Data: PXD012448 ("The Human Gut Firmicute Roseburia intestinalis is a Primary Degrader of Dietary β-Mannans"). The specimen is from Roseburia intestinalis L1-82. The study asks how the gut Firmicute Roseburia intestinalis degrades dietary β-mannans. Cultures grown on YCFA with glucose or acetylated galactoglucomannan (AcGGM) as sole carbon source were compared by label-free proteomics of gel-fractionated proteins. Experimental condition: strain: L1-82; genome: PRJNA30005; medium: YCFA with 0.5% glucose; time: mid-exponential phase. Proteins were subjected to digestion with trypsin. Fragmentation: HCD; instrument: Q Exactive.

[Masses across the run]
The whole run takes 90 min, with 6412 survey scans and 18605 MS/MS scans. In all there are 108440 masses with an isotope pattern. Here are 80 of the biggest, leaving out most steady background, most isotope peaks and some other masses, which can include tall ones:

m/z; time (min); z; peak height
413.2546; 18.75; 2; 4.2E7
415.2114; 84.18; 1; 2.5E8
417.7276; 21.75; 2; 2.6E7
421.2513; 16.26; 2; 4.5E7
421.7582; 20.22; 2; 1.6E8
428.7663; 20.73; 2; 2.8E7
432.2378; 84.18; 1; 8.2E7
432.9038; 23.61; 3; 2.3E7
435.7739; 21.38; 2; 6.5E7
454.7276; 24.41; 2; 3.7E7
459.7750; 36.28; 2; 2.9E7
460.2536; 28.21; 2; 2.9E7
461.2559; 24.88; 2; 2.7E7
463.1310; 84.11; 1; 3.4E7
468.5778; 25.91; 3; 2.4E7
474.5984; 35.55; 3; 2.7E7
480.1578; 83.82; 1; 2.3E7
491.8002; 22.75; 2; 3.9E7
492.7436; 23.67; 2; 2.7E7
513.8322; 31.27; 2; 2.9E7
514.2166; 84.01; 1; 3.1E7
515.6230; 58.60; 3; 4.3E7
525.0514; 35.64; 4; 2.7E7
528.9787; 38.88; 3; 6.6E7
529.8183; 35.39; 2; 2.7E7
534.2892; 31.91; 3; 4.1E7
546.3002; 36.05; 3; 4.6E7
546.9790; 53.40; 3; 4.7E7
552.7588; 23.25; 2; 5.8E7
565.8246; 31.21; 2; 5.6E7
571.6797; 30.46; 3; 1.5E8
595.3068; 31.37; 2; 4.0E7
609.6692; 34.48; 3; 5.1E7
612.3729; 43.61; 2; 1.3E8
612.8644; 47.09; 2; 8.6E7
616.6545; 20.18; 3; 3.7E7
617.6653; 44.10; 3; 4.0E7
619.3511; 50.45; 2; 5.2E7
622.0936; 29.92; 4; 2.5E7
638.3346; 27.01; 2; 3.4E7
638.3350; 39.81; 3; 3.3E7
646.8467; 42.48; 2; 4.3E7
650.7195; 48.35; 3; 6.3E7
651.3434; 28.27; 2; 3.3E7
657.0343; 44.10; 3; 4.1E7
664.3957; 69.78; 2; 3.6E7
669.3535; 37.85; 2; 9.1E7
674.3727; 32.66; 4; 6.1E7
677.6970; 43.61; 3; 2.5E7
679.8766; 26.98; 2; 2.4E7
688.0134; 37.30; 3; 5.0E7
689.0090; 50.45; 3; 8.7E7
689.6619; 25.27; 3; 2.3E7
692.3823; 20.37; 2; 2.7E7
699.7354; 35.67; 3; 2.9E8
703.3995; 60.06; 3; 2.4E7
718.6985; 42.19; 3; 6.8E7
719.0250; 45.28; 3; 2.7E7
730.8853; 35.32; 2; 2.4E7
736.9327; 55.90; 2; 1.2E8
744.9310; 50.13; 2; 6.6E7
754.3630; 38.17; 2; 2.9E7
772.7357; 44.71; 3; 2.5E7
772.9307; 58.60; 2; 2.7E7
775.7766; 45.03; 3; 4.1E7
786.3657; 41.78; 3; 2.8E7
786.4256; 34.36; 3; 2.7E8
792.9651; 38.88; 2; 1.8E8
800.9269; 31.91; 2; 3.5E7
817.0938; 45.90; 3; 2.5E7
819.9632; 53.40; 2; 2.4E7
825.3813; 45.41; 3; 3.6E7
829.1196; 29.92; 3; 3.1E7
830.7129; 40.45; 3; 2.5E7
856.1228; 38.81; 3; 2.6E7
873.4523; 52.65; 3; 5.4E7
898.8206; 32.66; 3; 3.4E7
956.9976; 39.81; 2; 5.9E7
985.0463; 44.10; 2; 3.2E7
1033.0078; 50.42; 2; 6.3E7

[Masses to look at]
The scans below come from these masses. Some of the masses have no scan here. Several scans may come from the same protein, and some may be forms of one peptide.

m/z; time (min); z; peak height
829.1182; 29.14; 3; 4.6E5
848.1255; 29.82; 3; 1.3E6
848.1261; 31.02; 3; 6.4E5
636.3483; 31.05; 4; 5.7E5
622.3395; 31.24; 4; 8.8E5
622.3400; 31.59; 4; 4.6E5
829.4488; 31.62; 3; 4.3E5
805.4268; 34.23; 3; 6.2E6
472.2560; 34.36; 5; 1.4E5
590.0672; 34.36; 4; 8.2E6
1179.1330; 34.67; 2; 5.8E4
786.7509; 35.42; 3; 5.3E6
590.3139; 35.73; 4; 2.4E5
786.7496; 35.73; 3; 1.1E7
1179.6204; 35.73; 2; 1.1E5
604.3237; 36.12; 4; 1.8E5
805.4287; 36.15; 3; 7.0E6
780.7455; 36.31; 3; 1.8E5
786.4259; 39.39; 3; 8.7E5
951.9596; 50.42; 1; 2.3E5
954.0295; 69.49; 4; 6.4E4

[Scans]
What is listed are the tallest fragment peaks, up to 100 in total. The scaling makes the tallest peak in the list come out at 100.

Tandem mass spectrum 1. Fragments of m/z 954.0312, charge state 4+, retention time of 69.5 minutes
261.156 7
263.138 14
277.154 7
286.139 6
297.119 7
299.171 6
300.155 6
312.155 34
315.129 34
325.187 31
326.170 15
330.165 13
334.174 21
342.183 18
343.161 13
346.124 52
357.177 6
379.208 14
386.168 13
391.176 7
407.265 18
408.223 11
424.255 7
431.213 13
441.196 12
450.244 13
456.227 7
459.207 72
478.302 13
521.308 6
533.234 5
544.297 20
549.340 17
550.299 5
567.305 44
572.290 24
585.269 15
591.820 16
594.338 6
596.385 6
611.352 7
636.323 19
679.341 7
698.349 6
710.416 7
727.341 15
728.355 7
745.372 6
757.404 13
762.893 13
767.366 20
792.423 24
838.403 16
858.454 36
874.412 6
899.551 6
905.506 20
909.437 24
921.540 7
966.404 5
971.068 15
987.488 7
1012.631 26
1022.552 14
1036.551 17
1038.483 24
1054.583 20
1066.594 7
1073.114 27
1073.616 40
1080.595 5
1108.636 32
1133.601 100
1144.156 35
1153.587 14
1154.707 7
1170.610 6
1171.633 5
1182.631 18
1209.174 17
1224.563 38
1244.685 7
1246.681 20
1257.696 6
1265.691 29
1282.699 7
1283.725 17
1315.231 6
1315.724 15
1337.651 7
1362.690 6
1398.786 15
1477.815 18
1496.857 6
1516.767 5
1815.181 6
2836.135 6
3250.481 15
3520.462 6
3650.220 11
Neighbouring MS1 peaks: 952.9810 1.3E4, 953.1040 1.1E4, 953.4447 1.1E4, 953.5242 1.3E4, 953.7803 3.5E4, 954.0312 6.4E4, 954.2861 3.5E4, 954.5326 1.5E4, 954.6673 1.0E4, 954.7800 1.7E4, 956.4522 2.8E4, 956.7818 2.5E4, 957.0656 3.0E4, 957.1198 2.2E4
Best hit: ISEEIGKTPVQVNEAAGFVVNRILIPMINEAAFIK at M+2
Chance of being right: 0.98
Marked peaks: 297.119 internal NEA-H2O; 300.155 internal EIG; 312.155 b3-H2O; 315.129 internal NEA; 325.187 internal PVQ; 330.165 b3; 342.183 internal IPM; 343.161 internal VNE; 346.124 internal SEE; 357.177 internal INE; 379.208 b7²⁺; 386.168 internal NEAA; 407.265 y3; 424.255 internal PVQV; 431.213 a4; 441.196 b4-H2O; 456.227 internal PMIN; 459.207 b4; 478.302 y4; 544.297 a5; 549.340 y5; 567.305 y10²⁺; 572.290 b5; 585.269 internal PMINE; 591.820 b11²⁺; 757.404 b7; 762.893 b14²⁺; 792.423 y7; 858.454 b8; 905.506 y8; 921.540 y16²⁺; 971.068 y17²⁺; 1036.551 y9; 1054.583 b10; 1073.114 y19²⁺; 1073.616 y19²⁺ 13C; 1080.595 y30³⁺; 1108.636 y20²⁺; 1133.601 y10; 1144.156 y21²⁺; 1182.631 b11; 1246.681 y11; 1265.691 y23²⁺; 1315.231 y24²⁺; 1315.724 y24²⁺ 13C

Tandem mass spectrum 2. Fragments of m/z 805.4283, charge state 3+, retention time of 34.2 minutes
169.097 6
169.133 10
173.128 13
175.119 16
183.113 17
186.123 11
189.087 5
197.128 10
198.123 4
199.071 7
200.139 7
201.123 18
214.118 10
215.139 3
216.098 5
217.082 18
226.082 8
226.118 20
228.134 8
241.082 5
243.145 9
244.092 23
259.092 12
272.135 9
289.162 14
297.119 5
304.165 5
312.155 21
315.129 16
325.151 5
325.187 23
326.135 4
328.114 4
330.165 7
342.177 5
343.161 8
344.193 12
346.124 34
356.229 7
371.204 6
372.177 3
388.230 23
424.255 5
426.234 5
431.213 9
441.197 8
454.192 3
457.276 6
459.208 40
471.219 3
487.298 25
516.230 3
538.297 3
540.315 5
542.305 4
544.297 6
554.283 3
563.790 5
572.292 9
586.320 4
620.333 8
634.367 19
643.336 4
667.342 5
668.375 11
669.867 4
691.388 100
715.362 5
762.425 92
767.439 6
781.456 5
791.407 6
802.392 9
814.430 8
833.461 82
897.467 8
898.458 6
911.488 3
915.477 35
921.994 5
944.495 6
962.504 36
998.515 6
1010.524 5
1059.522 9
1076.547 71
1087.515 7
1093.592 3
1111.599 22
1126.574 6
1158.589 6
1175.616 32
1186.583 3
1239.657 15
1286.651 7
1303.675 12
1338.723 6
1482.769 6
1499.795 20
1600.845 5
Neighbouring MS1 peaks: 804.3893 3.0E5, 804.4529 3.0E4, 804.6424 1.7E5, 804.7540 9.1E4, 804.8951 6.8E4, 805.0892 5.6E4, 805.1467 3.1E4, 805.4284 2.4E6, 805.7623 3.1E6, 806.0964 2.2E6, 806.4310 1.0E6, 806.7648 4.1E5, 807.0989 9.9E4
Best hit: ISEEIGK[Carbamidomethyl]TPVQVNEAAGFVVNR
Chance of being right: 0.75
Marked peaks: 169.133 internal PV-CO; 173.128 a2; 175.119 y1; 183.113 b2-H2O; 186.123 internal VN-CO; 189.087 internal SE-CO; 197.128 internal PV; 199.071 internal SE-H2O; 200.139 internal VQ-CO; 201.123 b2; 214.118 internal VN; 216.098 internal NE-CO; 217.082 internal SE; 226.082 internal NE-H2O; 228.134 internal VQ; 241.082 internal EE-H2O; 243.145 internal GK[Carbamidomethyl]; 244.092 internal NE; 259.092 internal EE; 272.135 y2-NH3; 289.162 y2; 297.119 internal NEA-H2O; 304.165 internal GFV; 312.155 b3-H2O; 315.129 internal NEA; 325.151 internal VNE-H2O; 325.187 internal PVQ; 328.114 internal SEE-H2O; 330.165 b3; 342.177 internal QVN; 343.161 internal VNE; 344.193 internal GK[Carbamidomethyl]T; 346.124 internal SEE; 356.229 internal IGK[Carbamidomethyl]; 371.204 y3-NH3; 372.177 internal EEI; 388.230 y3; 424.255 internal PVQV; 426.234 internal TPVQ; 431.213 a4; 441.197 b4-H2O; 457.276 internal IGK[Carbamidomethyl]T; 459.208 b4; 471.219 internal QVNE; 487.298 y4; 538.297 internal PVQVN; 544.297 a5; 554.283 b5-H2O; 572.292 b5; 620.333 b11²⁺; 634.367 y5; 643.336 y12-H2O²⁺; 667.342 internal PVQVNE; 669.867 b12²⁺; 691.388 y6; 762.425 y7; 791.407 b14²⁺; 814.430 b7; 833.461 y8; 897.467 b8-H2O; 898.458 b8-NH3; 915.477 b8; 921.994 y17²⁺; 944.495 y9-H2O; 962.504 y9; 1059.522 y10-NH3; 1076.547 y10; 1093.592 b10-H2O; 1111.599 b10; 1158.589 y11-NH3; 1175.616 y11; 1239.657 b11; 1286.651 y12-NH3; 1303.675 y12; 1338.723 b12; 1482.769 y14-NH3; 1499.795 y14; 1600.845 y15

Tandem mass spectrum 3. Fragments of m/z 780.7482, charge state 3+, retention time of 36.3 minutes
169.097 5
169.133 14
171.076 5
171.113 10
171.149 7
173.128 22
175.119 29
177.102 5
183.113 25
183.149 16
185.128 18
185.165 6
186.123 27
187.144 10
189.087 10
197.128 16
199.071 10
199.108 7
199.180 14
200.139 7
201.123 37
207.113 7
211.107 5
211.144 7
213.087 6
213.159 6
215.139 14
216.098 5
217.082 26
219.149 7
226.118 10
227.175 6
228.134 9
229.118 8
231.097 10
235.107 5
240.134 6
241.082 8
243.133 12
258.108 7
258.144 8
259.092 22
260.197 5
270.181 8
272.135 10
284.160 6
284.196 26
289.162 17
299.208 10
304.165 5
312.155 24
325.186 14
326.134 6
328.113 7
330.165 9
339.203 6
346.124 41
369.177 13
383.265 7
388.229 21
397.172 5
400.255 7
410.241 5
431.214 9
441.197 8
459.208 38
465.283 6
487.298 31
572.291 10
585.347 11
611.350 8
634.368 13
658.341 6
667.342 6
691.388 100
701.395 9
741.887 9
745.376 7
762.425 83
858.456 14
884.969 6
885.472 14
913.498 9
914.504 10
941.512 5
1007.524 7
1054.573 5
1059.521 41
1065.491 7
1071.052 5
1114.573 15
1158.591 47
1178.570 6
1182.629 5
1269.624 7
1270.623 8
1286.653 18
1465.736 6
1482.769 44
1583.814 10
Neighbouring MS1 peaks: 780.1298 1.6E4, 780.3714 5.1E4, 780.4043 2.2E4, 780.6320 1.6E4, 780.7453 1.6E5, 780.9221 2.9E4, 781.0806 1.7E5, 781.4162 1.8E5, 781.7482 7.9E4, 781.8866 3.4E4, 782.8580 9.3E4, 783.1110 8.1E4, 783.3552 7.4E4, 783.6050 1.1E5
Best hit: ISEEIGKTPVQVN[Ammonia-loss]EAAGFVVNR
Chance of being right: 0.70
Marked peaks: 169.133 internal PV-CO; 171.113 internal IG; 173.128 a2; 175.119 y1; 183.113 b2-H2O; 186.123 internal GK; 189.087 internal SE-CO; 197.128 internal PV; 199.071 internal SE-H2O; 199.108 internal TP; 200.139 internal VQ-CO; 201.123 b2; 215.139 internal EI-CO; 217.082 internal SE; 228.134 internal VQ; 231.097 internal EE-CO; 241.082 internal EE-H2O; 243.133 internal EI; 259.092 internal EE; 272.135 y2-NH3; 289.162 y2; 299.208 internal IGK; 304.165 internal GFV; 312.155 b3-H2O; 325.186 internal PVQ; 326.134 internal VN[Ammonia-loss]E; 328.113 internal SEE-H2O; 330.165 b3; 346.124 internal SEE; 388.229 y3; 397.172 internal VN[Ammonia-loss]EA; 400.255 internal IGKT; 431.214 a4; 441.197 b4-H2O; 459.208 b4; 487.298 y4; 572.291 b5; 634.368 y5; 691.388 y6; 741.887 y14²⁺; 745.376 b14-H2O²⁺; 762.425 y7; 858.456 b8; 884.969 y17²⁺; 941.512 y18²⁺; 1054.573 b10; 1059.521 y10; 1158.591 y11; 1182.629 b11; 1269.624 y12-NH3; 1270.623 y12-NH3 13C; 1286.653 y12; 1465.736 y14-NH3; 1482.769 y14; 1583.814 y15

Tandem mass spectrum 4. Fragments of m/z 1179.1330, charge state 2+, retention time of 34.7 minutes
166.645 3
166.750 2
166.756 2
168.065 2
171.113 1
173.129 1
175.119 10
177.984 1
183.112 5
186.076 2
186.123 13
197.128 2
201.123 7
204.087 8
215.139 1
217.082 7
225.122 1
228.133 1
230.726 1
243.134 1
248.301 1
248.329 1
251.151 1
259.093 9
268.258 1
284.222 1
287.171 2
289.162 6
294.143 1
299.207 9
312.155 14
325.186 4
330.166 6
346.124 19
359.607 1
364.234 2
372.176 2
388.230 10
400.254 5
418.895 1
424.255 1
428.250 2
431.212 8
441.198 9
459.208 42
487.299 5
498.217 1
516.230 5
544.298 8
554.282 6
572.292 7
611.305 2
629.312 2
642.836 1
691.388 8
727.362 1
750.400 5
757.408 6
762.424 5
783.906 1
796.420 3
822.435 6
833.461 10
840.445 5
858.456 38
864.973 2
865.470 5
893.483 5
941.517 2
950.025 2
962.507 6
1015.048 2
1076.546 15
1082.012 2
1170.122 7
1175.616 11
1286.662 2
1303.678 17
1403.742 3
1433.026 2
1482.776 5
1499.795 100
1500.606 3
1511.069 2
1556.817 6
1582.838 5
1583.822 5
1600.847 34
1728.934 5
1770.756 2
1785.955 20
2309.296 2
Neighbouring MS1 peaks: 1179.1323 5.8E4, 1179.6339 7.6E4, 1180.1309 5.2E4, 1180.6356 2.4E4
Best hit: ISEEIGKTPVQVNEAAGFVVNR
Chance of being right: 0.99
Marked peaks: 171.113 internal IG; 173.129 a2; 175.119 y1; 183.112 b2-H2O; 186.123 internal GK; 197.128 internal PV; 201.123 b2; 215.139 internal EI-CO; 217.082 internal SE; 225.122 internal EI-H2O; 228.133 internal VQ; 243.134 internal EI; 259.093 internal EE; 287.171 internal GKT; 289.162 y2; 299.207 internal IGK; 312.155 b3-H2O; 325.186 internal PVQ; 330.166 b3; 346.124 internal SEE; 372.176 internal EEI; 388.230 y3; 400.254 internal IGKT; 424.255 internal PVQV; 428.250 internal EIGK; 431.212 a4; 441.198 b4-H2O; 459.208 b4; 487.299 y4; 544.298 a5; 554.282 b5-H2O; 572.292 b5; 611.305 b6-H2O; 629.312 b6; 691.388 y6; 750.400 y14²⁺; 757.408 b7; 762.424 y7; 833.461 y8; 840.445 b8-H2O; 858.456 b8; 864.973 y16²⁺; 893.483 y17²⁺; 941.517 y18-NH3²⁺; 950.025 y18²⁺; 962.507 y9; 1076.546 y10; 1170.122 precursor-H2O²⁺; 1175.616 y11; 1303.678 y12; 1482.776 y14-NH3; 1499.795 y14; 1582.838 y15-H2O; 1583.822 y15-NH3; 1600.847 y15; 1728.934 y16; 1785.955 y17

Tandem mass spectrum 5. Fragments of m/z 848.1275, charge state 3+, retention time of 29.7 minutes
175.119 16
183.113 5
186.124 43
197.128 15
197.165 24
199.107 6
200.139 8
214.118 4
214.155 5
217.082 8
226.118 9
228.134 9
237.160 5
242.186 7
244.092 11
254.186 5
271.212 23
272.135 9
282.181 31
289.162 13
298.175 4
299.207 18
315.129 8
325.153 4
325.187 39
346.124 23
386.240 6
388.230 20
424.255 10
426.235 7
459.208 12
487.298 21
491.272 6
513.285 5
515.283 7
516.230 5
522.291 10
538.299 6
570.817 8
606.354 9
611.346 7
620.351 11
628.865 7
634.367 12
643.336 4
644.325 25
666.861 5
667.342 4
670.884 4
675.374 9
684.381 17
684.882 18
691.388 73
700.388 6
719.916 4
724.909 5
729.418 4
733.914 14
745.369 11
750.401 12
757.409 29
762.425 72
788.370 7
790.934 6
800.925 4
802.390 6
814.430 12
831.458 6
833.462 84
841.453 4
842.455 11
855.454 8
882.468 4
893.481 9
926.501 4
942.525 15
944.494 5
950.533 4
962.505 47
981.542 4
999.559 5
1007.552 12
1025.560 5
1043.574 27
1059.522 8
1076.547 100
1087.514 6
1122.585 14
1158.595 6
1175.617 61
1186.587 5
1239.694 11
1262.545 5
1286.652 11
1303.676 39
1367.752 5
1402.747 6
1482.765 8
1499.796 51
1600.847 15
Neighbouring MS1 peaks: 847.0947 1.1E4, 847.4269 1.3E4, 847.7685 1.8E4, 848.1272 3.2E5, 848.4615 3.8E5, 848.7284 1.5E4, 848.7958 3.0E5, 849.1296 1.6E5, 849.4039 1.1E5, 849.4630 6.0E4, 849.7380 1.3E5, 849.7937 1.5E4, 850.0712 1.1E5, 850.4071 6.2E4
Relative to scan 4, the neutral mass is about 185.11 Da heavier. Shared peaks include scan 4's y9, y10, y11, y12, y14, y14²⁺, y15 and y17²⁺. Moved by the same mass: that scan's b2 to 386.240 (b3 here), b3 to 515.283 (b4 here), b4 to 644.325 (b5 here), b5 to 757.409 (b6 here), b6 to 814.430 (b7 here).
Best hit: [Carbamidomethyl]-KISEEIGKTPVQVNEAAGFVVNR
Chance of being right: 0.65
Close rivals: K[Carbamidomethyl]ISEEIGKTPVQVNEAAGFVVNR, probability 0.25
Localization is not certain.
Marked peaks under the best match: 175.119 y1; 186.124 b1; 197.128 internal PV; 199.107 internal TP; 200.139 internal VQ-CO; 214.118 internal VN; 217.082 internal SE; 228.134 internal VQ; 244.092 internal NE; 271.212 a2; 272.135 y2-NH3; 282.181 b2-NH3; 289.162 y2; 298.175 internal TPV; 299.207 b2; 315.129 internal NEA; 325.187 internal PVQ; 346.124 internal SEE; 386.240 b3; 388.230 y3; 424.255 internal PVQV; 426.235 internal TPVQ; 459.208 internal ISEE; 487.298 y4; 513.285 b9-H2O²⁺; 515.283 b4; 522.291 b9²⁺; 538.299 internal PVQVN; 570.817 b10²⁺; 611.346 b11-H2O²⁺; 620.351 b11²⁺; 634.367 y5; 643.336 y12-H2O²⁺; 644.325 b5; 667.342 internal PVQVNE; 675.374 b12-H2O²⁺; 684.381 b12²⁺; 684.882 b12²⁺ 13C; 691.388 y6; 724.909 b13-H2O²⁺; 729.418 a6; 733.914 b13²⁺; 750.401 y14²⁺; 757.409 b6; 762.425 y7; 790.934 b14²⁺; 800.925 y15²⁺; 814.430 b7; 833.462 y8; 842.455 precursor-NH3³⁺; 855.454 b15²⁺; 882.468 b16-NH3²⁺; 893.481 y17²⁺; 926.501 b17²⁺; 942.525 b8; 944.494 y9-H2O; 962.505 y9; 1025.560 b9-H2O; 1043.574 b9; 1059.522 y10-NH3; 1076.547 y10; 1122.585 y21²⁺; 1158.595 y11-NH3; 1175.617 y11; 1239.694 b11; 1286.652 y12-NH3; 1303.676 y12; 1367.752 b12; 1402.747 y13; 1482.765 y14-NH3; 1499.796 y14; 1600.847 y15

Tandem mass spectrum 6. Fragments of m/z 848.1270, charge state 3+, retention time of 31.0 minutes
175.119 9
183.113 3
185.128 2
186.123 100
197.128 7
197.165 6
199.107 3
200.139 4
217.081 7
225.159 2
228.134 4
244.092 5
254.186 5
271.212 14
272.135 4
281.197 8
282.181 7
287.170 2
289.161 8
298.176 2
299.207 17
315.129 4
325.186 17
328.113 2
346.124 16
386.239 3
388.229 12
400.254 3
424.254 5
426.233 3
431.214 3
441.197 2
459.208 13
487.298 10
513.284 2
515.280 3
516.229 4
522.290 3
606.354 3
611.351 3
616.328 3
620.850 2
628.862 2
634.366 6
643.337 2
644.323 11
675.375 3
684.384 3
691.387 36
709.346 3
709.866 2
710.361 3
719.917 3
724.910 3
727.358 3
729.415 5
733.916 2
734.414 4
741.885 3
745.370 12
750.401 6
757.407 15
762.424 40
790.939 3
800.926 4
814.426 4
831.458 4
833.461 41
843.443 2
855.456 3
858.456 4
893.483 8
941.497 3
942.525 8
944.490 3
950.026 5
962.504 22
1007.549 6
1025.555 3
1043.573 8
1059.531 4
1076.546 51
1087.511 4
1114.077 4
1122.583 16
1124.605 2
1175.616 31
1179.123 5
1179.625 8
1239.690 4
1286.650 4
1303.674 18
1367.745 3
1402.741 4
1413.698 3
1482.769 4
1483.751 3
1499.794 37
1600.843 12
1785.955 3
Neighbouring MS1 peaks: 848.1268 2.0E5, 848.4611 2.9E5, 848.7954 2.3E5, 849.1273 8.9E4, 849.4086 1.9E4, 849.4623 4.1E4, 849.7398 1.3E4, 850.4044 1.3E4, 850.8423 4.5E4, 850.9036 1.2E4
Relative to scan 4, the neutral mass is about 185.11 Da heavier. The peaks in common include scan 4's y11, y12, y14, y14²⁺, y15, y17, y17²⁺ and y18²⁺. Moved by the same mass: that scan's b2 to 386.239 (b3 here), b3 to 515.280 (b4 here), b4 to 644.323 (b5 here), b5 to 757.407 (b6 here), b6 to 814.426 (b7 here).
Best hit: K[Carbamidomethyl]ISEEIGKTPVQVNEAAGFVVNR
Chance of being right: 0.60
Close rivals: [Carbamidomethyl]-KISEEIGKTPVQVNEAAGFVVNR, probability 0.30
Localization is not certain.
Marked peaks under the best match: 175.119 y1; 186.123 internal GK; 197.128 internal PV; 199.107 internal TP; 200.139 internal VQ-CO; 217.081 internal SE; 228.134 internal VQ; 244.092 internal NE; 271.212 a2; 272.135 y2-NH3; 281.197 b2-H2O; 282.181 b2-NH3; 287.170 internal GKT; 289.161 y2; 298.176 internal TPV; 299.207 b2; 315.129 internal NEA; 325.186 internal PVQ; 328.113 internal SEE-H2O; 346.124 internal SEE; 386.239 b3; 388.229 y3; 400.254 internal IGKT; 424.254 internal PVQV; 426.233 internal TPVQ; 459.208 internal ISEE; 487.298 y4; 513.284 b9-H2O²⁺; 515.280 b4; 522.290 b9²⁺; 616.328 a5; 634.366 y5; 643.337 y12-H2O²⁺; 644.323 b5; 675.375 b12-H2O²⁺; 684.384 b12²⁺; 691.387 y6; 724.910 b13-H2O²⁺; 729.415 a6; 733.916 b13²⁺; 734.414 b13²⁺ 13C; 741.885 y14-NH3²⁺; 750.401 y14²⁺; 757.407 b6; 762.424 y7; 790.939 b14²⁺; 800.926 y15²⁺; 814.426 b7; 833.461 y8; 855.456 b15²⁺; 893.483 y17²⁺; 942.525 b8; 944.490 y9-H2O; 950.026 y18²⁺; 962.504 y9; 1025.555 b9-H2O; 1043.573 b9; 1076.546 y10; 1114.077 y21-NH3²⁺; 1122.583 y21²⁺; 1175.616 y11; 1179.123 y22²⁺; 1179.625 y22²⁺ 13C; 1239.690 b11; 1286.650 y12-NH3; 1303.674 y12; 1367.745 b12; 1402.741 y13; 1482.769 y14-NH3; 1499.794 y14; 1600.843 y15; 1785.955 y17

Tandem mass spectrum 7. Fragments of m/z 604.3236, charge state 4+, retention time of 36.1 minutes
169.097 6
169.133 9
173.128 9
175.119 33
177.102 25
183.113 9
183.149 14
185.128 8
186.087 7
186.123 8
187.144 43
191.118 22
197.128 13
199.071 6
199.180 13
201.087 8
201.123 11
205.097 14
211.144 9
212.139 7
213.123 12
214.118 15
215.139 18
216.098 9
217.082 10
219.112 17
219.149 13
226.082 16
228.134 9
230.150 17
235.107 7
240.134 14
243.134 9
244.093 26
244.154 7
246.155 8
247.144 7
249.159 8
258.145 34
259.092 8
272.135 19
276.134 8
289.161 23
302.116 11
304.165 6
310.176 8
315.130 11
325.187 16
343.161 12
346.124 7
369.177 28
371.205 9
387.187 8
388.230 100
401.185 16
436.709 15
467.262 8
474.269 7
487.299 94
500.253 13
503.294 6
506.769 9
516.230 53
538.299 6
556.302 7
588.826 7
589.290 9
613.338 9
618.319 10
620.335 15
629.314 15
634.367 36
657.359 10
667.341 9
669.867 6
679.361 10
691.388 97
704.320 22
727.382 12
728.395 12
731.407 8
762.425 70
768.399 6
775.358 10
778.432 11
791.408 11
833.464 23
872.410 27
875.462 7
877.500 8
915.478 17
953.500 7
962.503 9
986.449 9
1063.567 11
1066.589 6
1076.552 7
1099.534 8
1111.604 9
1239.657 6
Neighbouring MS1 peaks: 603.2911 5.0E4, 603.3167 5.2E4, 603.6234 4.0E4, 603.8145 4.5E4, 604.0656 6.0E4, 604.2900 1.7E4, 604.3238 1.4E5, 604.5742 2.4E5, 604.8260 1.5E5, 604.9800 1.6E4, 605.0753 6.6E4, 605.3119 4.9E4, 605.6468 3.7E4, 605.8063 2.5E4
Compared with scan 4, this peptide measures about 57.01 Da heavier. Recurring here: that scan's y2, y3, y4, y6, y7, y8, y9 and y10. Shifted by that mass: scan 4's b2 to 258.145, b3 to 387.187, b4 to 516.230, b5 to 629.314, b8 to 915.478.
Best hit: [Carbamidomethyl]-ISEEIGKTPVQVNEAAGFVVNR
Chance of being right: 0.70
Marked peaks: 169.133 internal PV-CO; 175.119 y1; 177.102 internal GF-CO; 186.123 internal GK; 197.128 internal PV; 199.071 internal SE-H2O; 201.087 internal EA; 205.097 internal GF; 214.118 internal VN; 215.139 internal EI-CO; 216.098 internal NE-CO; 217.082 internal SE; 219.149 internal FV-CO; 226.082 internal NE-H2O; 228.134 internal VQ; 230.150 a2; 240.134 b2-H2O; 243.134 internal EI; 244.093 internal NE; 244.154 y4²⁺; 247.144 internal FV; 258.145 b2; 259.092 internal EE; 272.135 y2-NH3; 276.134 internal AGF; 289.161 y2; 304.165 internal GFV; 315.130 internal NEA; 325.187 internal PVQ; 343.161 internal VNE; 346.124 internal SEE; 369.177 b3-H2O; 371.205 y3-NH3; 387.187 b3; 388.230 y3; 487.299 y4; 506.769 b9²⁺; 516.230 b4; 538.299 internal PVQVN; 556.302 b10²⁺; 620.335 b11²⁺; 629.314 b5; 634.367 y5; 667.341 internal PVQVNE; 669.867 b12²⁺; 691.388 y6; 762.425 y7; 791.408 b14²⁺; 833.464 y8; 915.478 b8; 962.503 y9; 1063.567 b20²⁺; 1076.552 y10; 1111.604 b10; 1239.657 b11

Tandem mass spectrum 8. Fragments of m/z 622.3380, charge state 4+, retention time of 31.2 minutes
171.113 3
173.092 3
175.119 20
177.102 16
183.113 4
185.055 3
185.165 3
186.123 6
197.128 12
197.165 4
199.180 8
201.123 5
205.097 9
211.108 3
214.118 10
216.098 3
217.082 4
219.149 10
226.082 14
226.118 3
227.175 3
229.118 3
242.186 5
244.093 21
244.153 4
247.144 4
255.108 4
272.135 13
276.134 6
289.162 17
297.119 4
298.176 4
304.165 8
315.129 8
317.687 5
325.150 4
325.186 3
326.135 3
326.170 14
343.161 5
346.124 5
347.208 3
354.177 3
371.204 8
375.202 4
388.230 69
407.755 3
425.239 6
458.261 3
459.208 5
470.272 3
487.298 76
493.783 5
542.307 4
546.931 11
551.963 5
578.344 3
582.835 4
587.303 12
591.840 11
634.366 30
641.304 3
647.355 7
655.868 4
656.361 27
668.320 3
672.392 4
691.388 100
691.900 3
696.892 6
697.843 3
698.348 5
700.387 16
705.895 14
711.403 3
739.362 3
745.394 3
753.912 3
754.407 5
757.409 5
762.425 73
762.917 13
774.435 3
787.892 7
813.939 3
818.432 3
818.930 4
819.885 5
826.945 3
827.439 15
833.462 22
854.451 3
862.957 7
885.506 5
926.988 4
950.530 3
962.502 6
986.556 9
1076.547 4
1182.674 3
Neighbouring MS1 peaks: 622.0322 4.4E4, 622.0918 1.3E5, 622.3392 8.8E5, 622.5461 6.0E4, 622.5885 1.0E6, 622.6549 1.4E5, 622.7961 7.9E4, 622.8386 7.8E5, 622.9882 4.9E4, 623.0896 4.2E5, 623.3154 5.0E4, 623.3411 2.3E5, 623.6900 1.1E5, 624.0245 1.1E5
Compared with scan 4, the neutral mass is about 129.07 Da heavier. Recurring here: that scan's y2, y3, y4, y6, y7, y8, y9 and y10.
Best hit: KISEEIGKTPVQ[Deamidated]VNEAAGFVVNR
Chance of being right: 0.98
Marked peaks: 171.113 internal IG; 175.119 y1; 177.102 internal GF-CO; 183.113 internal IS-H2O; 186.123 internal GK; 197.128 internal PV; 201.123 internal IS; 205.097 internal GF; 214.118 internal VN; 216.098 internal NE-CO; 217.082 internal SE; 219.149 internal FV-CO; 226.082 internal NE-H2O; 229.118 internal VQ[Deamidated]; 242.186 b2; 244.093 internal NE; 244.153 y4²⁺; 247.144 internal FV; 272.135 y2-NH3; 276.134 internal AGF; 289.162 y2; 297.119 internal NEA-H2O; 298.176 internal TPV; 304.165 internal GFV; 315.129 internal NEA; 317.687 y5²⁺; 326.170 internal PVQ[Deamidated]; 343.161 internal Q[Deamidated]VN; 346.124 internal SEE; 371.204 y3-NH3; 375.202 internal AGFV; 388.230 y3; 425.239 internal PVQ[Deamidated]V; 458.261 b4; 459.208 internal ISEE; 470.272 y4-NH3; 487.298 y4; 493.783 b9²⁺; 542.307 b10²⁺; 551.963 b15³⁺; 582.835 b11-H2O²⁺; 587.303 b5; 591.840 b11²⁺; 634.366 y5; 647.355 b12-H2O²⁺; 656.361 b12²⁺; 672.392 a6; 691.388 y6; 696.892 b13-H2O²⁺; 700.387 b6; 705.895 b13²⁺; 745.394 y7-NH3; 753.912 b14-H2O²⁺; 754.407 b14-NH3²⁺; 757.409 b7; 762.425 y7; 762.917 b14²⁺; 818.432 b15-H2O²⁺; 818.930 b15-NH3²⁺; 827.439 b15²⁺; 833.462 y8; 854.451 b16-NH3²⁺; 862.957 b16²⁺; 885.506 b8; 926.988 b18²⁺; 962.502 y9; 986.556 b9; 1076.547 y10; 1182.674 b11

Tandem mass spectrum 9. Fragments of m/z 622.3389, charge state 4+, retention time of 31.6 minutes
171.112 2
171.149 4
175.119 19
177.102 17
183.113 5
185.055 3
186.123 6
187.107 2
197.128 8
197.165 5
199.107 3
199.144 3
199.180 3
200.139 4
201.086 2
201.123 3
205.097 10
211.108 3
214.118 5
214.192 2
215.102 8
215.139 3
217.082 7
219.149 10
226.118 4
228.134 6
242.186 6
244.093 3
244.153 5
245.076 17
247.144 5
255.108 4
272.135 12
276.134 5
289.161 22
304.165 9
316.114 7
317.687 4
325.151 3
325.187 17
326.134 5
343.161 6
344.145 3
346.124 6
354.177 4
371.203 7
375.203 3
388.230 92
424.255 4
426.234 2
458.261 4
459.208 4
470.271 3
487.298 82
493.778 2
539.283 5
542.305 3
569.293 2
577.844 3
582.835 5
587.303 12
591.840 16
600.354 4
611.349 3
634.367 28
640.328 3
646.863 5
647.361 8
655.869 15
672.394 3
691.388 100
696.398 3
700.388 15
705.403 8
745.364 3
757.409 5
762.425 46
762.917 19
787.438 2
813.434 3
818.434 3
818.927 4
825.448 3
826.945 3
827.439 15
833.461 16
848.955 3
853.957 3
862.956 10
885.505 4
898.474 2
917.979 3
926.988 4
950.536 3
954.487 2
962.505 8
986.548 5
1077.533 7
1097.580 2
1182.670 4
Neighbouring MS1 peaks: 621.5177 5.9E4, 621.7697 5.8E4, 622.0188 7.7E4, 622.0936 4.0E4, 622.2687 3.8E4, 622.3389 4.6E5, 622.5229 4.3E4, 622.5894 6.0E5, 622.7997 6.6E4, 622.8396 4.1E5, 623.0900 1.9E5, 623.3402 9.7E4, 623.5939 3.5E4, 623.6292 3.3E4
The same precursor as scan 8 and at about the same time. A modification may sit on another residue here, which would move the fragments between the two sites. Shared peaks include scan 8's y4, y4²⁺, y5, y5²⁺, y6, y7, y8 and y9.
Best hit: KISEEIGKTPVQVN[Deamidated]EAAGFVVNR
Chance of being right: 0.99
Marked peaks: 171.112 internal IG; 171.149 internal VV-CO; 175.119 y1; 177.102 internal GF-CO; 183.113 internal IS-H2O; 186.123 internal GK; 187.107 internal VN[Deamidated]-CO; 197.128 internal PV; 199.107 internal TP; 199.144 internal VV; 200.139 internal VQ-CO; 201.086 internal EA; 201.123 internal IS; 205.097 internal GF; 214.118 internal VN; 214.192 a2; 215.102 internal VN[Deamidated]; 217.082 internal SE; 219.149 internal FV-CO; 228.134 internal VQ; 242.186 b2; 244.153 y4²⁺; 245.076 internal N[Deamidated]E; 247.144 internal FV; 272.135 y2-NH3; 276.134 internal AGF; 289.161 y2; 304.165 internal GFV; 316.114 internal N[Deamidated]EA; 317.687 y5²⁺; 325.187 internal PVQ; 326.134 internal VN[Deamidated]E-H2O; 343.161 internal QVN[Deamidated]; 344.145 internal VN[Deamidated]E; 346.124 internal SEE; 371.203 y3-NH3; 375.203 internal AGFV; 388.230 y3; 424.255 internal PVQV; 426.234 internal TPVQ; 458.261 b4; 459.208 internal ISEE; 470.271 y4-NH3; 487.298 y4; 493.778 b9²⁺; 539.283 internal PVQVN[Deamidated]; 542.305 b10²⁺; 569.293 b5-H2O; 582.835 b11-H2O²⁺; 587.303 b5; 591.840 b11²⁺; 634.367 y5; 646.863 b12-H2O²⁺; 647.361 b12-NH3²⁺; 655.869 b12²⁺; 672.394 a6; 691.388 y6; 696.398 b13-H2O²⁺; 700.388 b6; 705.403 b13²⁺; 757.409 b7; 762.425 y7; 762.917 b14²⁺; 818.434 b15-H2O²⁺; 818.927 b15-NH3²⁺; 827.439 b15²⁺; 833.461 y8; 853.957 b16-H2O²⁺; 862.956 b16²⁺; 885.505 b8; 898.474 b17²⁺; 917.979 b18-H2O²⁺; 926.988 b18²⁺; 962.505 y9; 986.548 b9; 1077.533 y10; 1182.670 b11

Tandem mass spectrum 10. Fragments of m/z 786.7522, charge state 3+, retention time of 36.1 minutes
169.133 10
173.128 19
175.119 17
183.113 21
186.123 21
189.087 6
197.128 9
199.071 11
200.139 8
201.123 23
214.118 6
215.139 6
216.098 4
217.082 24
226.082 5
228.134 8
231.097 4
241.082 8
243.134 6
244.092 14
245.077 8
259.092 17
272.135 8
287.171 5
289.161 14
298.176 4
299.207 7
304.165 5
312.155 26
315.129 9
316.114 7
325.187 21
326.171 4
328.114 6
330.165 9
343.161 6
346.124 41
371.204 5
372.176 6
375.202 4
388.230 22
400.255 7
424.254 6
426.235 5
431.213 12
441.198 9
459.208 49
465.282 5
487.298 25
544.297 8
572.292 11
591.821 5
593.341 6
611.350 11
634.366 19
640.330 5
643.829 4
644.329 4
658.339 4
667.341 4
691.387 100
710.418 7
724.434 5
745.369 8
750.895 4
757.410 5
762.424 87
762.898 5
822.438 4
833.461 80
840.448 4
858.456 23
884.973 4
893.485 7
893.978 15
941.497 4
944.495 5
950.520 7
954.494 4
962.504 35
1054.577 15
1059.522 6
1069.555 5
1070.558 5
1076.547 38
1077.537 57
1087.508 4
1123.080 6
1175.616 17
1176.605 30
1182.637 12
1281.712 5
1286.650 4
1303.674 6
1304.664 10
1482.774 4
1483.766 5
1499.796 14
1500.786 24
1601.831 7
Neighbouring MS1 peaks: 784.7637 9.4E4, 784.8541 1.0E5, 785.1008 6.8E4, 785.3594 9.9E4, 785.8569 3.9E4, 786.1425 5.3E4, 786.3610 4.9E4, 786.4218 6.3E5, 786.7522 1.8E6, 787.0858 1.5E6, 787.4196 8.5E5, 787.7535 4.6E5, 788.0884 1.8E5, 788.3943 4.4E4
Against scan 4, the neutral mass is about 0.98 Da heavier. Shared peaks include scan 4's y1, y2, y3, y4, y6, y7, y8 and y9. Moved by the same mass, divided by the ion's charge: scan 4's y10 to 1077.537, y11 to 1176.605, y12 to 1304.664, y14 to 1500.786, y14²⁺ to 750.895.
Best hit: ISEEIGKTPVQVN[Deamidated]EAAGFVVNR
Chance of being right: 0.95
Marked peaks: 169.133 internal PV-CO; 173.128 a2; 175.119 y1; 183.113 b2-H2O; 186.123 internal GK; 189.087 internal SE-CO; 197.128 internal PV; 199.071 internal SE-H2O; 200.139 internal VQ-CO; 201.123 b2; 214.118 internal VN; 215.139 internal EI-CO; 217.082 internal SE; 228.134 internal VQ; 231.097 internal EE-CO; 241.082 internal EE-H2O; 243.134 internal EI; 245.077 internal N[Deamidated]E; 259.092 internal EE; 272.135 y2-NH3; 287.171 internal GKT; 289.161 y2; 298.176 internal TPV; 299.207 internal IGK; 304.165 internal GFV; 312.155 b3-H2O; 316.114 internal N[Deamidated]EA; 325.187 internal PVQ; 328.114 internal SEE-H2O; 330.165 b3; 343.161 internal QVN[Deamidated]; 346.124 internal SEE; 371.204 y3-NH3; 372.176 internal EEI; 375.202 internal AGFV; 388.230 y3; 400.255 internal IGKT; 424.254 internal PVQV; 426.235 internal TPVQ; 431.213 a4; 441.198 b4-H2O; 459.208 b4; 487.298 y4; 544.297 a5; 572.292 b5; 591.821 b11²⁺; 634.366 y5; 643.829 y12-H2O²⁺; 644.329 y12-H2O²⁺ 13C; 691.387 y6; 750.895 y14²⁺; 757.410 b7; 762.424 y7; 833.461 y8; 840.448 b8-H2O; 858.456 b8; 884.973 y17-H2O²⁺; 893.978 y17²⁺; 944.495 y9-H2O; 950.520 y18²⁺; 962.504 y9; 1054.577 b10; 1059.522 y10-H2O; 1070.558 y20-H2O²⁺; 1077.537 y10; 1123.080 y21²⁺; 1176.605 y11; 1182.637 b11; 1281.712 b12; 1286.650 y12-H2O; 1304.664 y12; 1482.774 y14-H2O; 1483.766 y14-NH3; 1500.786 y14; 1601.831 y15

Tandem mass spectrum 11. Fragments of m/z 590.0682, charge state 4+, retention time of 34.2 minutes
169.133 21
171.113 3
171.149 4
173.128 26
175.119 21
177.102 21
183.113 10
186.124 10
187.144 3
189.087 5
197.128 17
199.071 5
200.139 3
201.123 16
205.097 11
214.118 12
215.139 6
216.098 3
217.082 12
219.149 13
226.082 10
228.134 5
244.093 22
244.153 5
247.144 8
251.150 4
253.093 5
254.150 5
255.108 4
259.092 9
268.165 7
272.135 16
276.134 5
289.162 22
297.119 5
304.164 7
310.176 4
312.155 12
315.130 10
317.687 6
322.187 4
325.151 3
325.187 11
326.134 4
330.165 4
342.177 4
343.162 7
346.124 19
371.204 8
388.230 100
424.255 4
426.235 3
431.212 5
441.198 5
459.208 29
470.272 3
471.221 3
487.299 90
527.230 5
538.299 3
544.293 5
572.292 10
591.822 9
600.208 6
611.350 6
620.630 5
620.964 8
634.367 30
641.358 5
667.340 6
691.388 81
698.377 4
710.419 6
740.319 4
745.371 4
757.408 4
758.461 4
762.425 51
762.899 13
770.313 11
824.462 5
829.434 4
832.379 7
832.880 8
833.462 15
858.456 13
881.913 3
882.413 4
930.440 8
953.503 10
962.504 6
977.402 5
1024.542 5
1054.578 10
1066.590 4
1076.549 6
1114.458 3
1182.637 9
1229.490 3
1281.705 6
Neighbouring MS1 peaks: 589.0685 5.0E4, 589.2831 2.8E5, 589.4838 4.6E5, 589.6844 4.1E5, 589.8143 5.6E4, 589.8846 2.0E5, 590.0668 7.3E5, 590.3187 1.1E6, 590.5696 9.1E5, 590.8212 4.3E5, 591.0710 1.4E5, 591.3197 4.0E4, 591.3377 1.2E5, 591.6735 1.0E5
The same neutral mass as scan 4, at another charge and at about the same time. The peaks in common include that scan's y2, y3, y4, y6, y7, y8, y9 and y10.
Best hit: ISEEIGKTPVQVNEAAGFVVNR
Chance of being right: 0.99
Marked peaks: 169.133 internal PV-CO; 171.113 internal IG; 173.128 a2; 175.119 y1; 177.102 internal GF-CO; 183.113 b2-H2O; 186.124 internal GK; 189.087 internal SE-CO; 197.128 internal PV; 199.071 internal SE-H2O; 200.139 internal VQ-CO; 201.123 b2; 205.097 internal GF; 214.118 internal VN; 216.098 internal NE-CO; 217.082 internal SE; 219.149 internal FV-CO; 226.082 internal NE-H2O; 228.134 internal VQ; 244.093 internal NE; 244.153 y4²⁺; 247.144 internal FV; 259.092 internal EE; 272.135 y2-NH3; 276.134 internal AGF; 289.162 y2; 297.119 internal NEA-H2O; 304.164 internal GFV; 312.155 b3-H2O; 315.130 internal NEA; 317.687 y5²⁺; 325.151 internal VNE-H2O; 325.187 internal PVQ; 330.165 b3; 342.177 internal QVN; 343.162 internal VNE; 346.124 internal SEE; 371.204 y3-NH3; 388.230 y3; 424.255 internal PVQV; 426.235 internal TPVQ; 431.212 a4; 441.198 b4-H2O; 459.208 b4; 470.272 y4-NH3; 471.221 internal QVNE; 487.299 y4; 538.299 internal PVQVN; 544.293 a5; 572.292 b5; 591.822 b11²⁺; 634.367 y5; 641.358 b12²⁺; 667.340 internal PVQVNE; 691.388 y6; 698.377 b13²⁺; 757.408 b7; 762.425 y7; 762.899 b14²⁺; 833.462 y8; 858.456 b8; 962.504 y9; 1054.578 b10; 1076.549 y10; 1182.637 b11; 1281.705 b12
Further peaks fit a co-eluting peptide: AM[Oxidation]HDELGITVPVALHLDHGTYEGC[Carbamidomethyl]YK (5+), giving 310.176 y2; 527.230 y4; 600.208 b5; 770.313 b7; 977.402 y8; 1114.458 y9; 1229.490 y10

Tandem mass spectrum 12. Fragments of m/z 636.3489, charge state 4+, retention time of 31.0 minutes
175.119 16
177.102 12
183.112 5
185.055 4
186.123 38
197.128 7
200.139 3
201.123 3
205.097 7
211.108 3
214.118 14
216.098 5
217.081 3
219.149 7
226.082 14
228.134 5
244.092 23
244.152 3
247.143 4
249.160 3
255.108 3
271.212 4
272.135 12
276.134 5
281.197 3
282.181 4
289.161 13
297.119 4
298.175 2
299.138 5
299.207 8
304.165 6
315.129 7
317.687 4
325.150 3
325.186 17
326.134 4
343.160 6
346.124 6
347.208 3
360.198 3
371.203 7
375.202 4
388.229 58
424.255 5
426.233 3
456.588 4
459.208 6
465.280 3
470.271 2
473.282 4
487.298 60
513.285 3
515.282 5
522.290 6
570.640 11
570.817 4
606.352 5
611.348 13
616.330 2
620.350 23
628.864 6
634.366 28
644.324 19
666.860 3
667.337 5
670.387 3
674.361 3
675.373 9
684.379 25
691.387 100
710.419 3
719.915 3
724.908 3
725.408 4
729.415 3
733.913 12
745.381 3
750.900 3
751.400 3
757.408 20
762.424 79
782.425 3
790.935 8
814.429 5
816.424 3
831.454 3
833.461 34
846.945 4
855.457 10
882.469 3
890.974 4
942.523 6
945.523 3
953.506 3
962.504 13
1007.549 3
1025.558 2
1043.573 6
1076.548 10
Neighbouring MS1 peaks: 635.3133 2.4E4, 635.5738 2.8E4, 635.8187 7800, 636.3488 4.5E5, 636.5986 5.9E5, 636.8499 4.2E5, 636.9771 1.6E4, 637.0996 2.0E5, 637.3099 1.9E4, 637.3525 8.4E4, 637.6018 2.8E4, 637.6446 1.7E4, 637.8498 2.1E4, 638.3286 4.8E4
Best hit: K[Carbamidomethyl]ISEEIGKTPVQVNEAAGFVVNR
Chance of being right: 0.45
Close rivals: [Carbamidomethyl]-KISEEIGKTPVQVNEAAGFVVNR, probability 0.45
Localization is not certain.
Marked peaks under the best match: 175.119 y1; 177.102 internal GF-CO; 183.112 internal IS-H2O; 186.123 internal GK; 197.128 internal PV; 200.139 internal VQ-CO; 201.123 internal IS; 205.097 internal GF; 214.118 internal VN; 216.098 internal NE-CO; 217.081 internal SE; 219.149 internal FV-CO; 226.082 internal NE-H2O; 228.134 internal VQ; 244.092 internal NE; 244.152 y4²⁺; 247.143 internal FV; 271.212 a2; 272.135 y2-NH3; 276.134 internal AGF; 281.197 b2-H2O; 282.181 b2-NH3; 289.161 y2; 297.119 internal NEA-H2O; 298.175 internal TPV; 299.207 b2; 304.165 internal GFV; 315.129 internal NEA; 317.687 y5²⁺; 325.150 internal VNE-H2O; 325.186 internal PVQ; 343.160 internal VNE; 346.124 internal SEE; 371.203 y3-NH3; 375.202 internal AGFV; 388.229 y3; 424.255 internal PVQV; 426.233 internal TPVQ; 456.588 b12³⁺; 459.208 internal ISEE; 470.271 y4-NH3; 487.298 y4; 513.285 b9-H2O²⁺; 515.282 b4; 522.290 b9²⁺; 570.640 b15³⁺; 570.817 b10²⁺; 611.348 b11-H2O²⁺; 616.330 a5; 620.350 b11²⁺; 634.366 y5; 644.324 b5; 667.337 internal PVQVNE; 674.361 y6-NH3; 675.373 b12-H2O²⁺; 684.379 b12²⁺; 691.387 y6; 724.908 b13-H2O²⁺; 725.408 b13-H2O²⁺ 13C; 729.415 a6; 733.913 b13²⁺; 757.408 b6; 762.424 y7; 782.425 b14-NH3²⁺; 790.935 b14²⁺; 814.429 b7; 833.461 y8; 846.945 b15-NH3²⁺; 855.457 b15²⁺; 882.469 b16-NH3²⁺; 890.974 b16²⁺; 942.523 b8; 962.504 y9; 1025.558 b9-H2O; 1043.573 b9; 1076.548 y10

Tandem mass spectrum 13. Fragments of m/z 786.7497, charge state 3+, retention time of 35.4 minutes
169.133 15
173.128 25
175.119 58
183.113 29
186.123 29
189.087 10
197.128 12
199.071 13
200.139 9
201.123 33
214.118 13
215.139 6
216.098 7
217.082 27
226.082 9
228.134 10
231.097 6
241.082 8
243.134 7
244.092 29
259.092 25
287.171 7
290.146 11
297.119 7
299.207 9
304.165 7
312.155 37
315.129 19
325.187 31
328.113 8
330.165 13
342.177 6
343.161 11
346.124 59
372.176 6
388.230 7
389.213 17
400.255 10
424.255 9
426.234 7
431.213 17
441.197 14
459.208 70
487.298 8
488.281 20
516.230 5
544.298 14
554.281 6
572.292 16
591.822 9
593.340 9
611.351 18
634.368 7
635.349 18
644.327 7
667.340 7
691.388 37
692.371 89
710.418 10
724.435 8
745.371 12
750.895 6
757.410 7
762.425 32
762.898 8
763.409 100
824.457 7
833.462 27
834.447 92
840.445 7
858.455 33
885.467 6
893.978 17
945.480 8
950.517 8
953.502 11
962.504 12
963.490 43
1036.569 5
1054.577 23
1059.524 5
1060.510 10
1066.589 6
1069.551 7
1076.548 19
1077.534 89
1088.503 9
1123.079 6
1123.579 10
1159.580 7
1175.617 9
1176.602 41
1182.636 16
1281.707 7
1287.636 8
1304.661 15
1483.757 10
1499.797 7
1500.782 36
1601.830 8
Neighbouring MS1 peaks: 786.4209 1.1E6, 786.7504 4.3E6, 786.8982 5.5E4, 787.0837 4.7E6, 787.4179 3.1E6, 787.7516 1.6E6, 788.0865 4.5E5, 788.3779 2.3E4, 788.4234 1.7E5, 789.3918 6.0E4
The same precursor as scan 10. A modification may sit on another residue here, which would move the fragments between the two sites. The peaks in common include scan 10's y11, y12, y14, y14²⁺, y15, y17²⁺, y18²⁺ and y21²⁺.
Best hit: ISEEIGKTPVQVNEAAGFVVN[Deamidated]R
Chance of being right: 0.99
Marked peaks: 169.133 internal PV-CO; 173.128 a2; 175.119 y1; 183.113 b2-H2O; 186.123 internal GK; 189.087 internal SE-CO; 197.128 internal PV; 199.071 internal SE-H2O; 200.139 internal VQ-CO; 201.123 b2; 214.118 internal VN; 215.139 internal EI-CO; 216.098 internal NE-CO; 217.082 internal SE; 226.082 internal NE-H2O; 228.134 internal VQ; 231.097 internal EE-CO; 241.082 internal EE-H2O; 243.134 internal EI; 244.092 internal NE; 259.092 internal EE; 287.171 internal GKT; 290.146 y2; 297.119 internal NEA-H2O; 299.207 internal IGK; 304.165 internal GFV; 312.155 b3-H2O; 315.129 internal NEA; 325.187 internal PVQ; 328.113 internal SEE-H2O; 330.165 b3; 342.177 internal QVN; 343.161 internal VNE; 346.124 internal SEE; 372.176 internal EEI; 389.213 y3; 400.255 internal IGKT; 424.255 internal PVQV; 426.234 internal TPVQ; 431.213 a4; 441.197 b4-H2O; 459.208 b4; 488.281 y4; 544.298 a5; 554.281 b5-H2O; 572.292 b5; 591.822 b11²⁺; 635.349 y5; 667.340 internal PVQVNE; 692.371 y6; 750.895 y14²⁺; 757.410 b7; 762.898 b14²⁺; 763.409 y7; 834.447 y8; 840.445 b8-H2O; 858.455 b8; 885.467 y17-NH3²⁺; 893.978 y17²⁺; 945.480 y9-H2O; 950.517 y18²⁺; 963.490 y9; 1036.569 b10-H2O; 1054.577 b10; 1059.524 y10-H2O; 1060.510 y10-NH3; 1077.534 y10; 1123.079 y21²⁺; 1123.579 y21²⁺ 13C; 1159.580 y11-NH3; 1176.602 y11; 1182.636 b11; 1281.707 b12; 1287.636 y12-NH3; 1304.661 y12; 1483.757 y14-NH3; 1500.782 y14; 1601.830 y15

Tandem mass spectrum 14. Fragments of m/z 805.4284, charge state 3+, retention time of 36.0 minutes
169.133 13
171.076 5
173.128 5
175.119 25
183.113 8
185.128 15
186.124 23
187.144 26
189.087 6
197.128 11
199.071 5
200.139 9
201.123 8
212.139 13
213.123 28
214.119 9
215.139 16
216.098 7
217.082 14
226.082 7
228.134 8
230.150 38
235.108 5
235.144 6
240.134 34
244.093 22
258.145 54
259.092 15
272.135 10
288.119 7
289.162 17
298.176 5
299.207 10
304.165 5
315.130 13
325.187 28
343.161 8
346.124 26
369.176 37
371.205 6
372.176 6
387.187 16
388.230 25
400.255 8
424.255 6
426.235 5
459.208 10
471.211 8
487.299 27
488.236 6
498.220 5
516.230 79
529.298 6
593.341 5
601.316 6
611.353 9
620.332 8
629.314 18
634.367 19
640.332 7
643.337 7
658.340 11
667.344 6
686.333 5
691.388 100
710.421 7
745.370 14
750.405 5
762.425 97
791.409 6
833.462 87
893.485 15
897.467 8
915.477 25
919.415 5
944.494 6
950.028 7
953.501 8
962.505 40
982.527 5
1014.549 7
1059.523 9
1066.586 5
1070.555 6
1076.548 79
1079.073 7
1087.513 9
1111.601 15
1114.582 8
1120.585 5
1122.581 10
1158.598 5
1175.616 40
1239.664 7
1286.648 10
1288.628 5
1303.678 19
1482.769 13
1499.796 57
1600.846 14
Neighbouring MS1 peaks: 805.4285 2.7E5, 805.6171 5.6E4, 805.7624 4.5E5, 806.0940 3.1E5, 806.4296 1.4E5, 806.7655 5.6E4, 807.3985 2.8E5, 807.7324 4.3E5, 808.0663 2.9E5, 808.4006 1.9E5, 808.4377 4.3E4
Compared with scan 4, this peptide measures about 57.01 Da heavier. Shared peaks include scan 4's y10, y11, y12, y14, y14²⁺, y15, y17²⁺ and y18²⁺. Shifted by that mass: that scan's b3 to 387.187, b4 to 516.230, b5 to 629.314, b6 to 686.333, b8 to 915.477.
Best hit: [Carbamidomethyl]-ISEEIGKTPVQVNEAAGFVVNR
Chance of being right: 0.85
Marked peaks: 169.133 internal PV-CO; 175.119 y1; 186.124 internal GK; 189.087 internal SE-CO; 197.128 internal PV; 199.071 internal SE-H2O; 200.139 internal VQ-CO; 214.119 internal VN; 216.098 internal NE-CO; 217.082 internal SE; 226.082 internal NE-H2O; 228.134 internal VQ; 230.150 a2; 240.134 b2-H2O; 244.093 internal NE; 258.145 b2; 259.092 internal EE; 272.135 y2-NH3; 289.162 y2; 298.176 internal TPV; 299.207 internal IGK; 304.165 internal GFV; 315.130 internal NEA; 325.187 internal PVQ; 343.161 internal VNE; 346.124 internal SEE; 369.176 b3-H2O; 371.205 y3-NH3; 372.176 internal EEI; 387.187 b3; 388.230 y3; 400.255 internal IGKT; 424.255 internal PVQV; 426.235 internal TPVQ; 459.208 internal SEEI; 487.299 y4; 488.236 a4; 498.220 b4-H2O; 516.230 b4; 601.316 a5; 620.332 b11²⁺; 629.314 b5; 634.367 y5; 643.337 y12-H2O²⁺; 658.340 a6; 667.344 internal PVQVNE; 686.333 b6; 691.388 y6; 750.405 y14²⁺; 762.425 y7; 791.409 b14²⁺; 833.462 y8; 893.485 y17²⁺; 897.467 b8-H2O; 915.477 b8; 944.494 y9-H2O; 950.028 y18²⁺; 962.505 y9; 1014.549 y19²⁺; 1059.523 y10-NH3; 1070.555 y20-NH3²⁺; 1076.548 y10; 1079.073 y20²⁺; 1111.601 b10; 1120.585 b21²⁺; 1122.581 y21²⁺; 1158.598 y11-NH3; 1175.616 y11; 1239.664 b11; 1286.648 y12-NH3; 1303.678 y12; 1482.769 y14-NH3; 1499.796 y14; 1600.846 y15

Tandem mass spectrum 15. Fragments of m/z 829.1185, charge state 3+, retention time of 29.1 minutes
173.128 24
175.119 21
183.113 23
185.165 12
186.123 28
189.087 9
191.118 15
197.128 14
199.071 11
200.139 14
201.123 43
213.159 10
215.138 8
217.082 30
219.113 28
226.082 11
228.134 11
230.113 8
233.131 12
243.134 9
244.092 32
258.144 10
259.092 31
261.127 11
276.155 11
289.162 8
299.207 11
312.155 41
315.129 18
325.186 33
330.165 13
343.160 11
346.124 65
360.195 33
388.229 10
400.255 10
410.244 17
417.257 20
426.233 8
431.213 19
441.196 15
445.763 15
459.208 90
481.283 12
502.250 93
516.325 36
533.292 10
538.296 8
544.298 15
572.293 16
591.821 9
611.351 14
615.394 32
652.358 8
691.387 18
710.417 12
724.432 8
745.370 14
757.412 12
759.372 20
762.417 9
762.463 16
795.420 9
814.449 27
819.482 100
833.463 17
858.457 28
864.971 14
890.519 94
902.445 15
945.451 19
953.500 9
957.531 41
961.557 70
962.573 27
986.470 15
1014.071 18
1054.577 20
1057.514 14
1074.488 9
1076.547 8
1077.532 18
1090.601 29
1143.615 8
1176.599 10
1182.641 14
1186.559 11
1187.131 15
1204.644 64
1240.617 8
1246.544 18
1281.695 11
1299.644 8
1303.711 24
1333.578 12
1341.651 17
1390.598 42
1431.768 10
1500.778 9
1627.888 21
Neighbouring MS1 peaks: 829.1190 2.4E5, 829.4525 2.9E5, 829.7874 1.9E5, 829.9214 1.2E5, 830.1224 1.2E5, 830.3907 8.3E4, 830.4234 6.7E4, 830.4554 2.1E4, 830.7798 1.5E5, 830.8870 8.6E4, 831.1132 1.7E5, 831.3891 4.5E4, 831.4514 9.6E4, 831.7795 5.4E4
Best hit: no peptide assigned

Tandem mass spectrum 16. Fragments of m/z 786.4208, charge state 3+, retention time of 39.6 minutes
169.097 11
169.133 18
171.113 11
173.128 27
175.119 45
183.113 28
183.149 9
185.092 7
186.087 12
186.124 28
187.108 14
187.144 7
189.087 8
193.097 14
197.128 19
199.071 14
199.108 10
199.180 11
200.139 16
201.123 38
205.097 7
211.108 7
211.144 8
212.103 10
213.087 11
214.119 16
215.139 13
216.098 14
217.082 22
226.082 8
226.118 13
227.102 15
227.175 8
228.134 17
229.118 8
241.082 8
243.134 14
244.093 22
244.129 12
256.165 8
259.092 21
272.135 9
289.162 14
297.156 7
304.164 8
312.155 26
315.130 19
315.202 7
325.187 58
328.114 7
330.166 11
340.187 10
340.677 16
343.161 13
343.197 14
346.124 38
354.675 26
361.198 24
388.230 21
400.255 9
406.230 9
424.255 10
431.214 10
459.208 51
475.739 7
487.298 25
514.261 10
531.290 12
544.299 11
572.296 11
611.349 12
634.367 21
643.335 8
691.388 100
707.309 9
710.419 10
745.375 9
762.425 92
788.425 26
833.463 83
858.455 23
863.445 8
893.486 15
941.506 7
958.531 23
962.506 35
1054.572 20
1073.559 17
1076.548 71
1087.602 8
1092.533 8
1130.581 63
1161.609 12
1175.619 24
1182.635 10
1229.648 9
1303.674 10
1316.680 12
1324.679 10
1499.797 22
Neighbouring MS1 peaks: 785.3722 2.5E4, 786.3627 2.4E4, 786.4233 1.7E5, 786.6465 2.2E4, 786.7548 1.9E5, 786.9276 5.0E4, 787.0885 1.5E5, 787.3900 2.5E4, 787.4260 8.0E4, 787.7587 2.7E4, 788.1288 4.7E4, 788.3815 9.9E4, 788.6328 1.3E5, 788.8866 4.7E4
Same neutral mass as scan 11, at another charge, but 5 min later. Recurring here: scan 11's y3, y4, y5, y6, y7, y8, y9 and y10.
Best hit: ISEEIGKTPVQVNEAAGFVVNR
Chance of being right: 0.99
Marked peaks: 169.133 internal PV-CO; 171.113 internal IG; 173.128 a2; 175.119 y1; 183.113 b2-H2O; 186.124 internal GK; 189.087 internal SE-CO; 197.128 internal PV; 199.071 internal SE-H2O; 199.108 internal TP; 200.139 internal VQ-CO; 201.123 b2; 205.097 internal GF; 214.119 internal VN; 215.139 internal EI-CO; 216.098 internal NE-CO; 217.082 internal SE; 226.082 internal NE-H2O; 228.134 internal VQ; 241.082 internal EE-H2O; 243.134 internal EI; 244.093 internal NE; 259.092 internal EE; 272.135 y2-NH3; 289.162 y2; 304.164 internal GFV; 312.155 b3-H2O; 315.130 internal NEA; 325.187 internal PVQ; 328.114 internal SEE-H2O; 330.166 b3; 343.161 internal VNE; 346.124 internal SEE; 388.230 y3; 400.255 internal IGKT; 424.255 internal PVQV; 431.214 a4; 459.208 b4; 487.298 y4; 544.299 a5; 572.296 b5; 634.367 y5; 643.335 y12-H2O²⁺; 691.388 y6; 762.425 y7; 833.463 y8; 858.455 b8; 893.486 y17²⁺; 941.506 y18-NH3²⁺; 962.506 y9; 1054.572 b10; 1076.548 y10; 1175.619 y11; 1182.635 b11; 1303.674 y12; 1499.797 y14

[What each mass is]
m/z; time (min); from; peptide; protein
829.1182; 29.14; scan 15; unassigned; -
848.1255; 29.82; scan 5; [Carbamidomethyl]-KISEEIGKTPVQVNEAAGFVVNR (site uncertain); hbd
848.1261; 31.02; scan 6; K[Carbamidomethyl]ISEEIGKTPVQVNEAAGFVVNR (site uncertain); hbd
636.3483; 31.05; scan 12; K[Carbamidomethyl]ISEEIGKTPVQVNEAAGFVVNR (site uncertain); hbd
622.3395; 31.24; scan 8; KISEEIGKTPVQ[Deamidated]VNEAAGFVVNR; hbd
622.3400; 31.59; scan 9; KISEEIGKTPVQVN[Deamidated]EAAGFVVNR; hbd
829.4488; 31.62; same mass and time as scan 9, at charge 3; KISEEIGKTPVQVN[Deamidated]EAAGFVVNR; hbd
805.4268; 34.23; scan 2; ISEEIGK[Carbamidomethyl]TPVQVNEAAGFVVNR (uncertain); hbd, if the peptide is right
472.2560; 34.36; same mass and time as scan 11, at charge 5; ISEEIGKTPVQVNEAAGFVVNR; hbd
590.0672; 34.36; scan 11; ISEEIGKTPVQVNEAAGFVVNR; hbd
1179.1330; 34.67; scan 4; ISEEIGKTPVQVNEAAGFVVNR; hbd
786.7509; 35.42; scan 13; ISEEIGKTPVQVNEAAGFVVN[Deamidated]R; hbd
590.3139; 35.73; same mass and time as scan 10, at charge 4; ISEEIGKTPVQVN[Deamidated]EAAGFVVNR; hbd
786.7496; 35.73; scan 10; ISEEIGKTPVQVN[Deamidated]EAAGFVVNR; hbd
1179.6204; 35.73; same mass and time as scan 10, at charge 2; ISEEIGKTPVQVN[Deamidated]EAAGFVVNR; hbd
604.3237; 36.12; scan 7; [Carbamidomethyl]-ISEEIGKTPVQVNEAAGFVVNR (uncertain); hbd, if the peptide is right
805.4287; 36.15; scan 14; [Carbamidomethyl]-ISEEIGKTPVQVNEAAGFVVNR; hbd
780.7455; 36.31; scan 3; ISEEIGKTPVQVN[Ammonia-loss]EAAGFVVNR (uncertain); hbd, if the peptide is right
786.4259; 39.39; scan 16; ISEEIGKTPVQVNEAAGFVVNR; hbd
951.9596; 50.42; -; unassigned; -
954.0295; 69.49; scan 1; ISEEIGKTPVQVNEAAGFVVNRILIPMINEAAFIK at M+2; hbd

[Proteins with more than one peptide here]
- Scans 1, 4, 5, 6, 8, 9, 10, 11, 12, 13, 14 and 16: 3 peptides of 3-hydroxybutyryl-CoA dehydrogenase (hbd, A0AAQ2UA55). These scans cover residues 165-200 of its 290 residues. Scans 2, 3 and 7 may belong here too.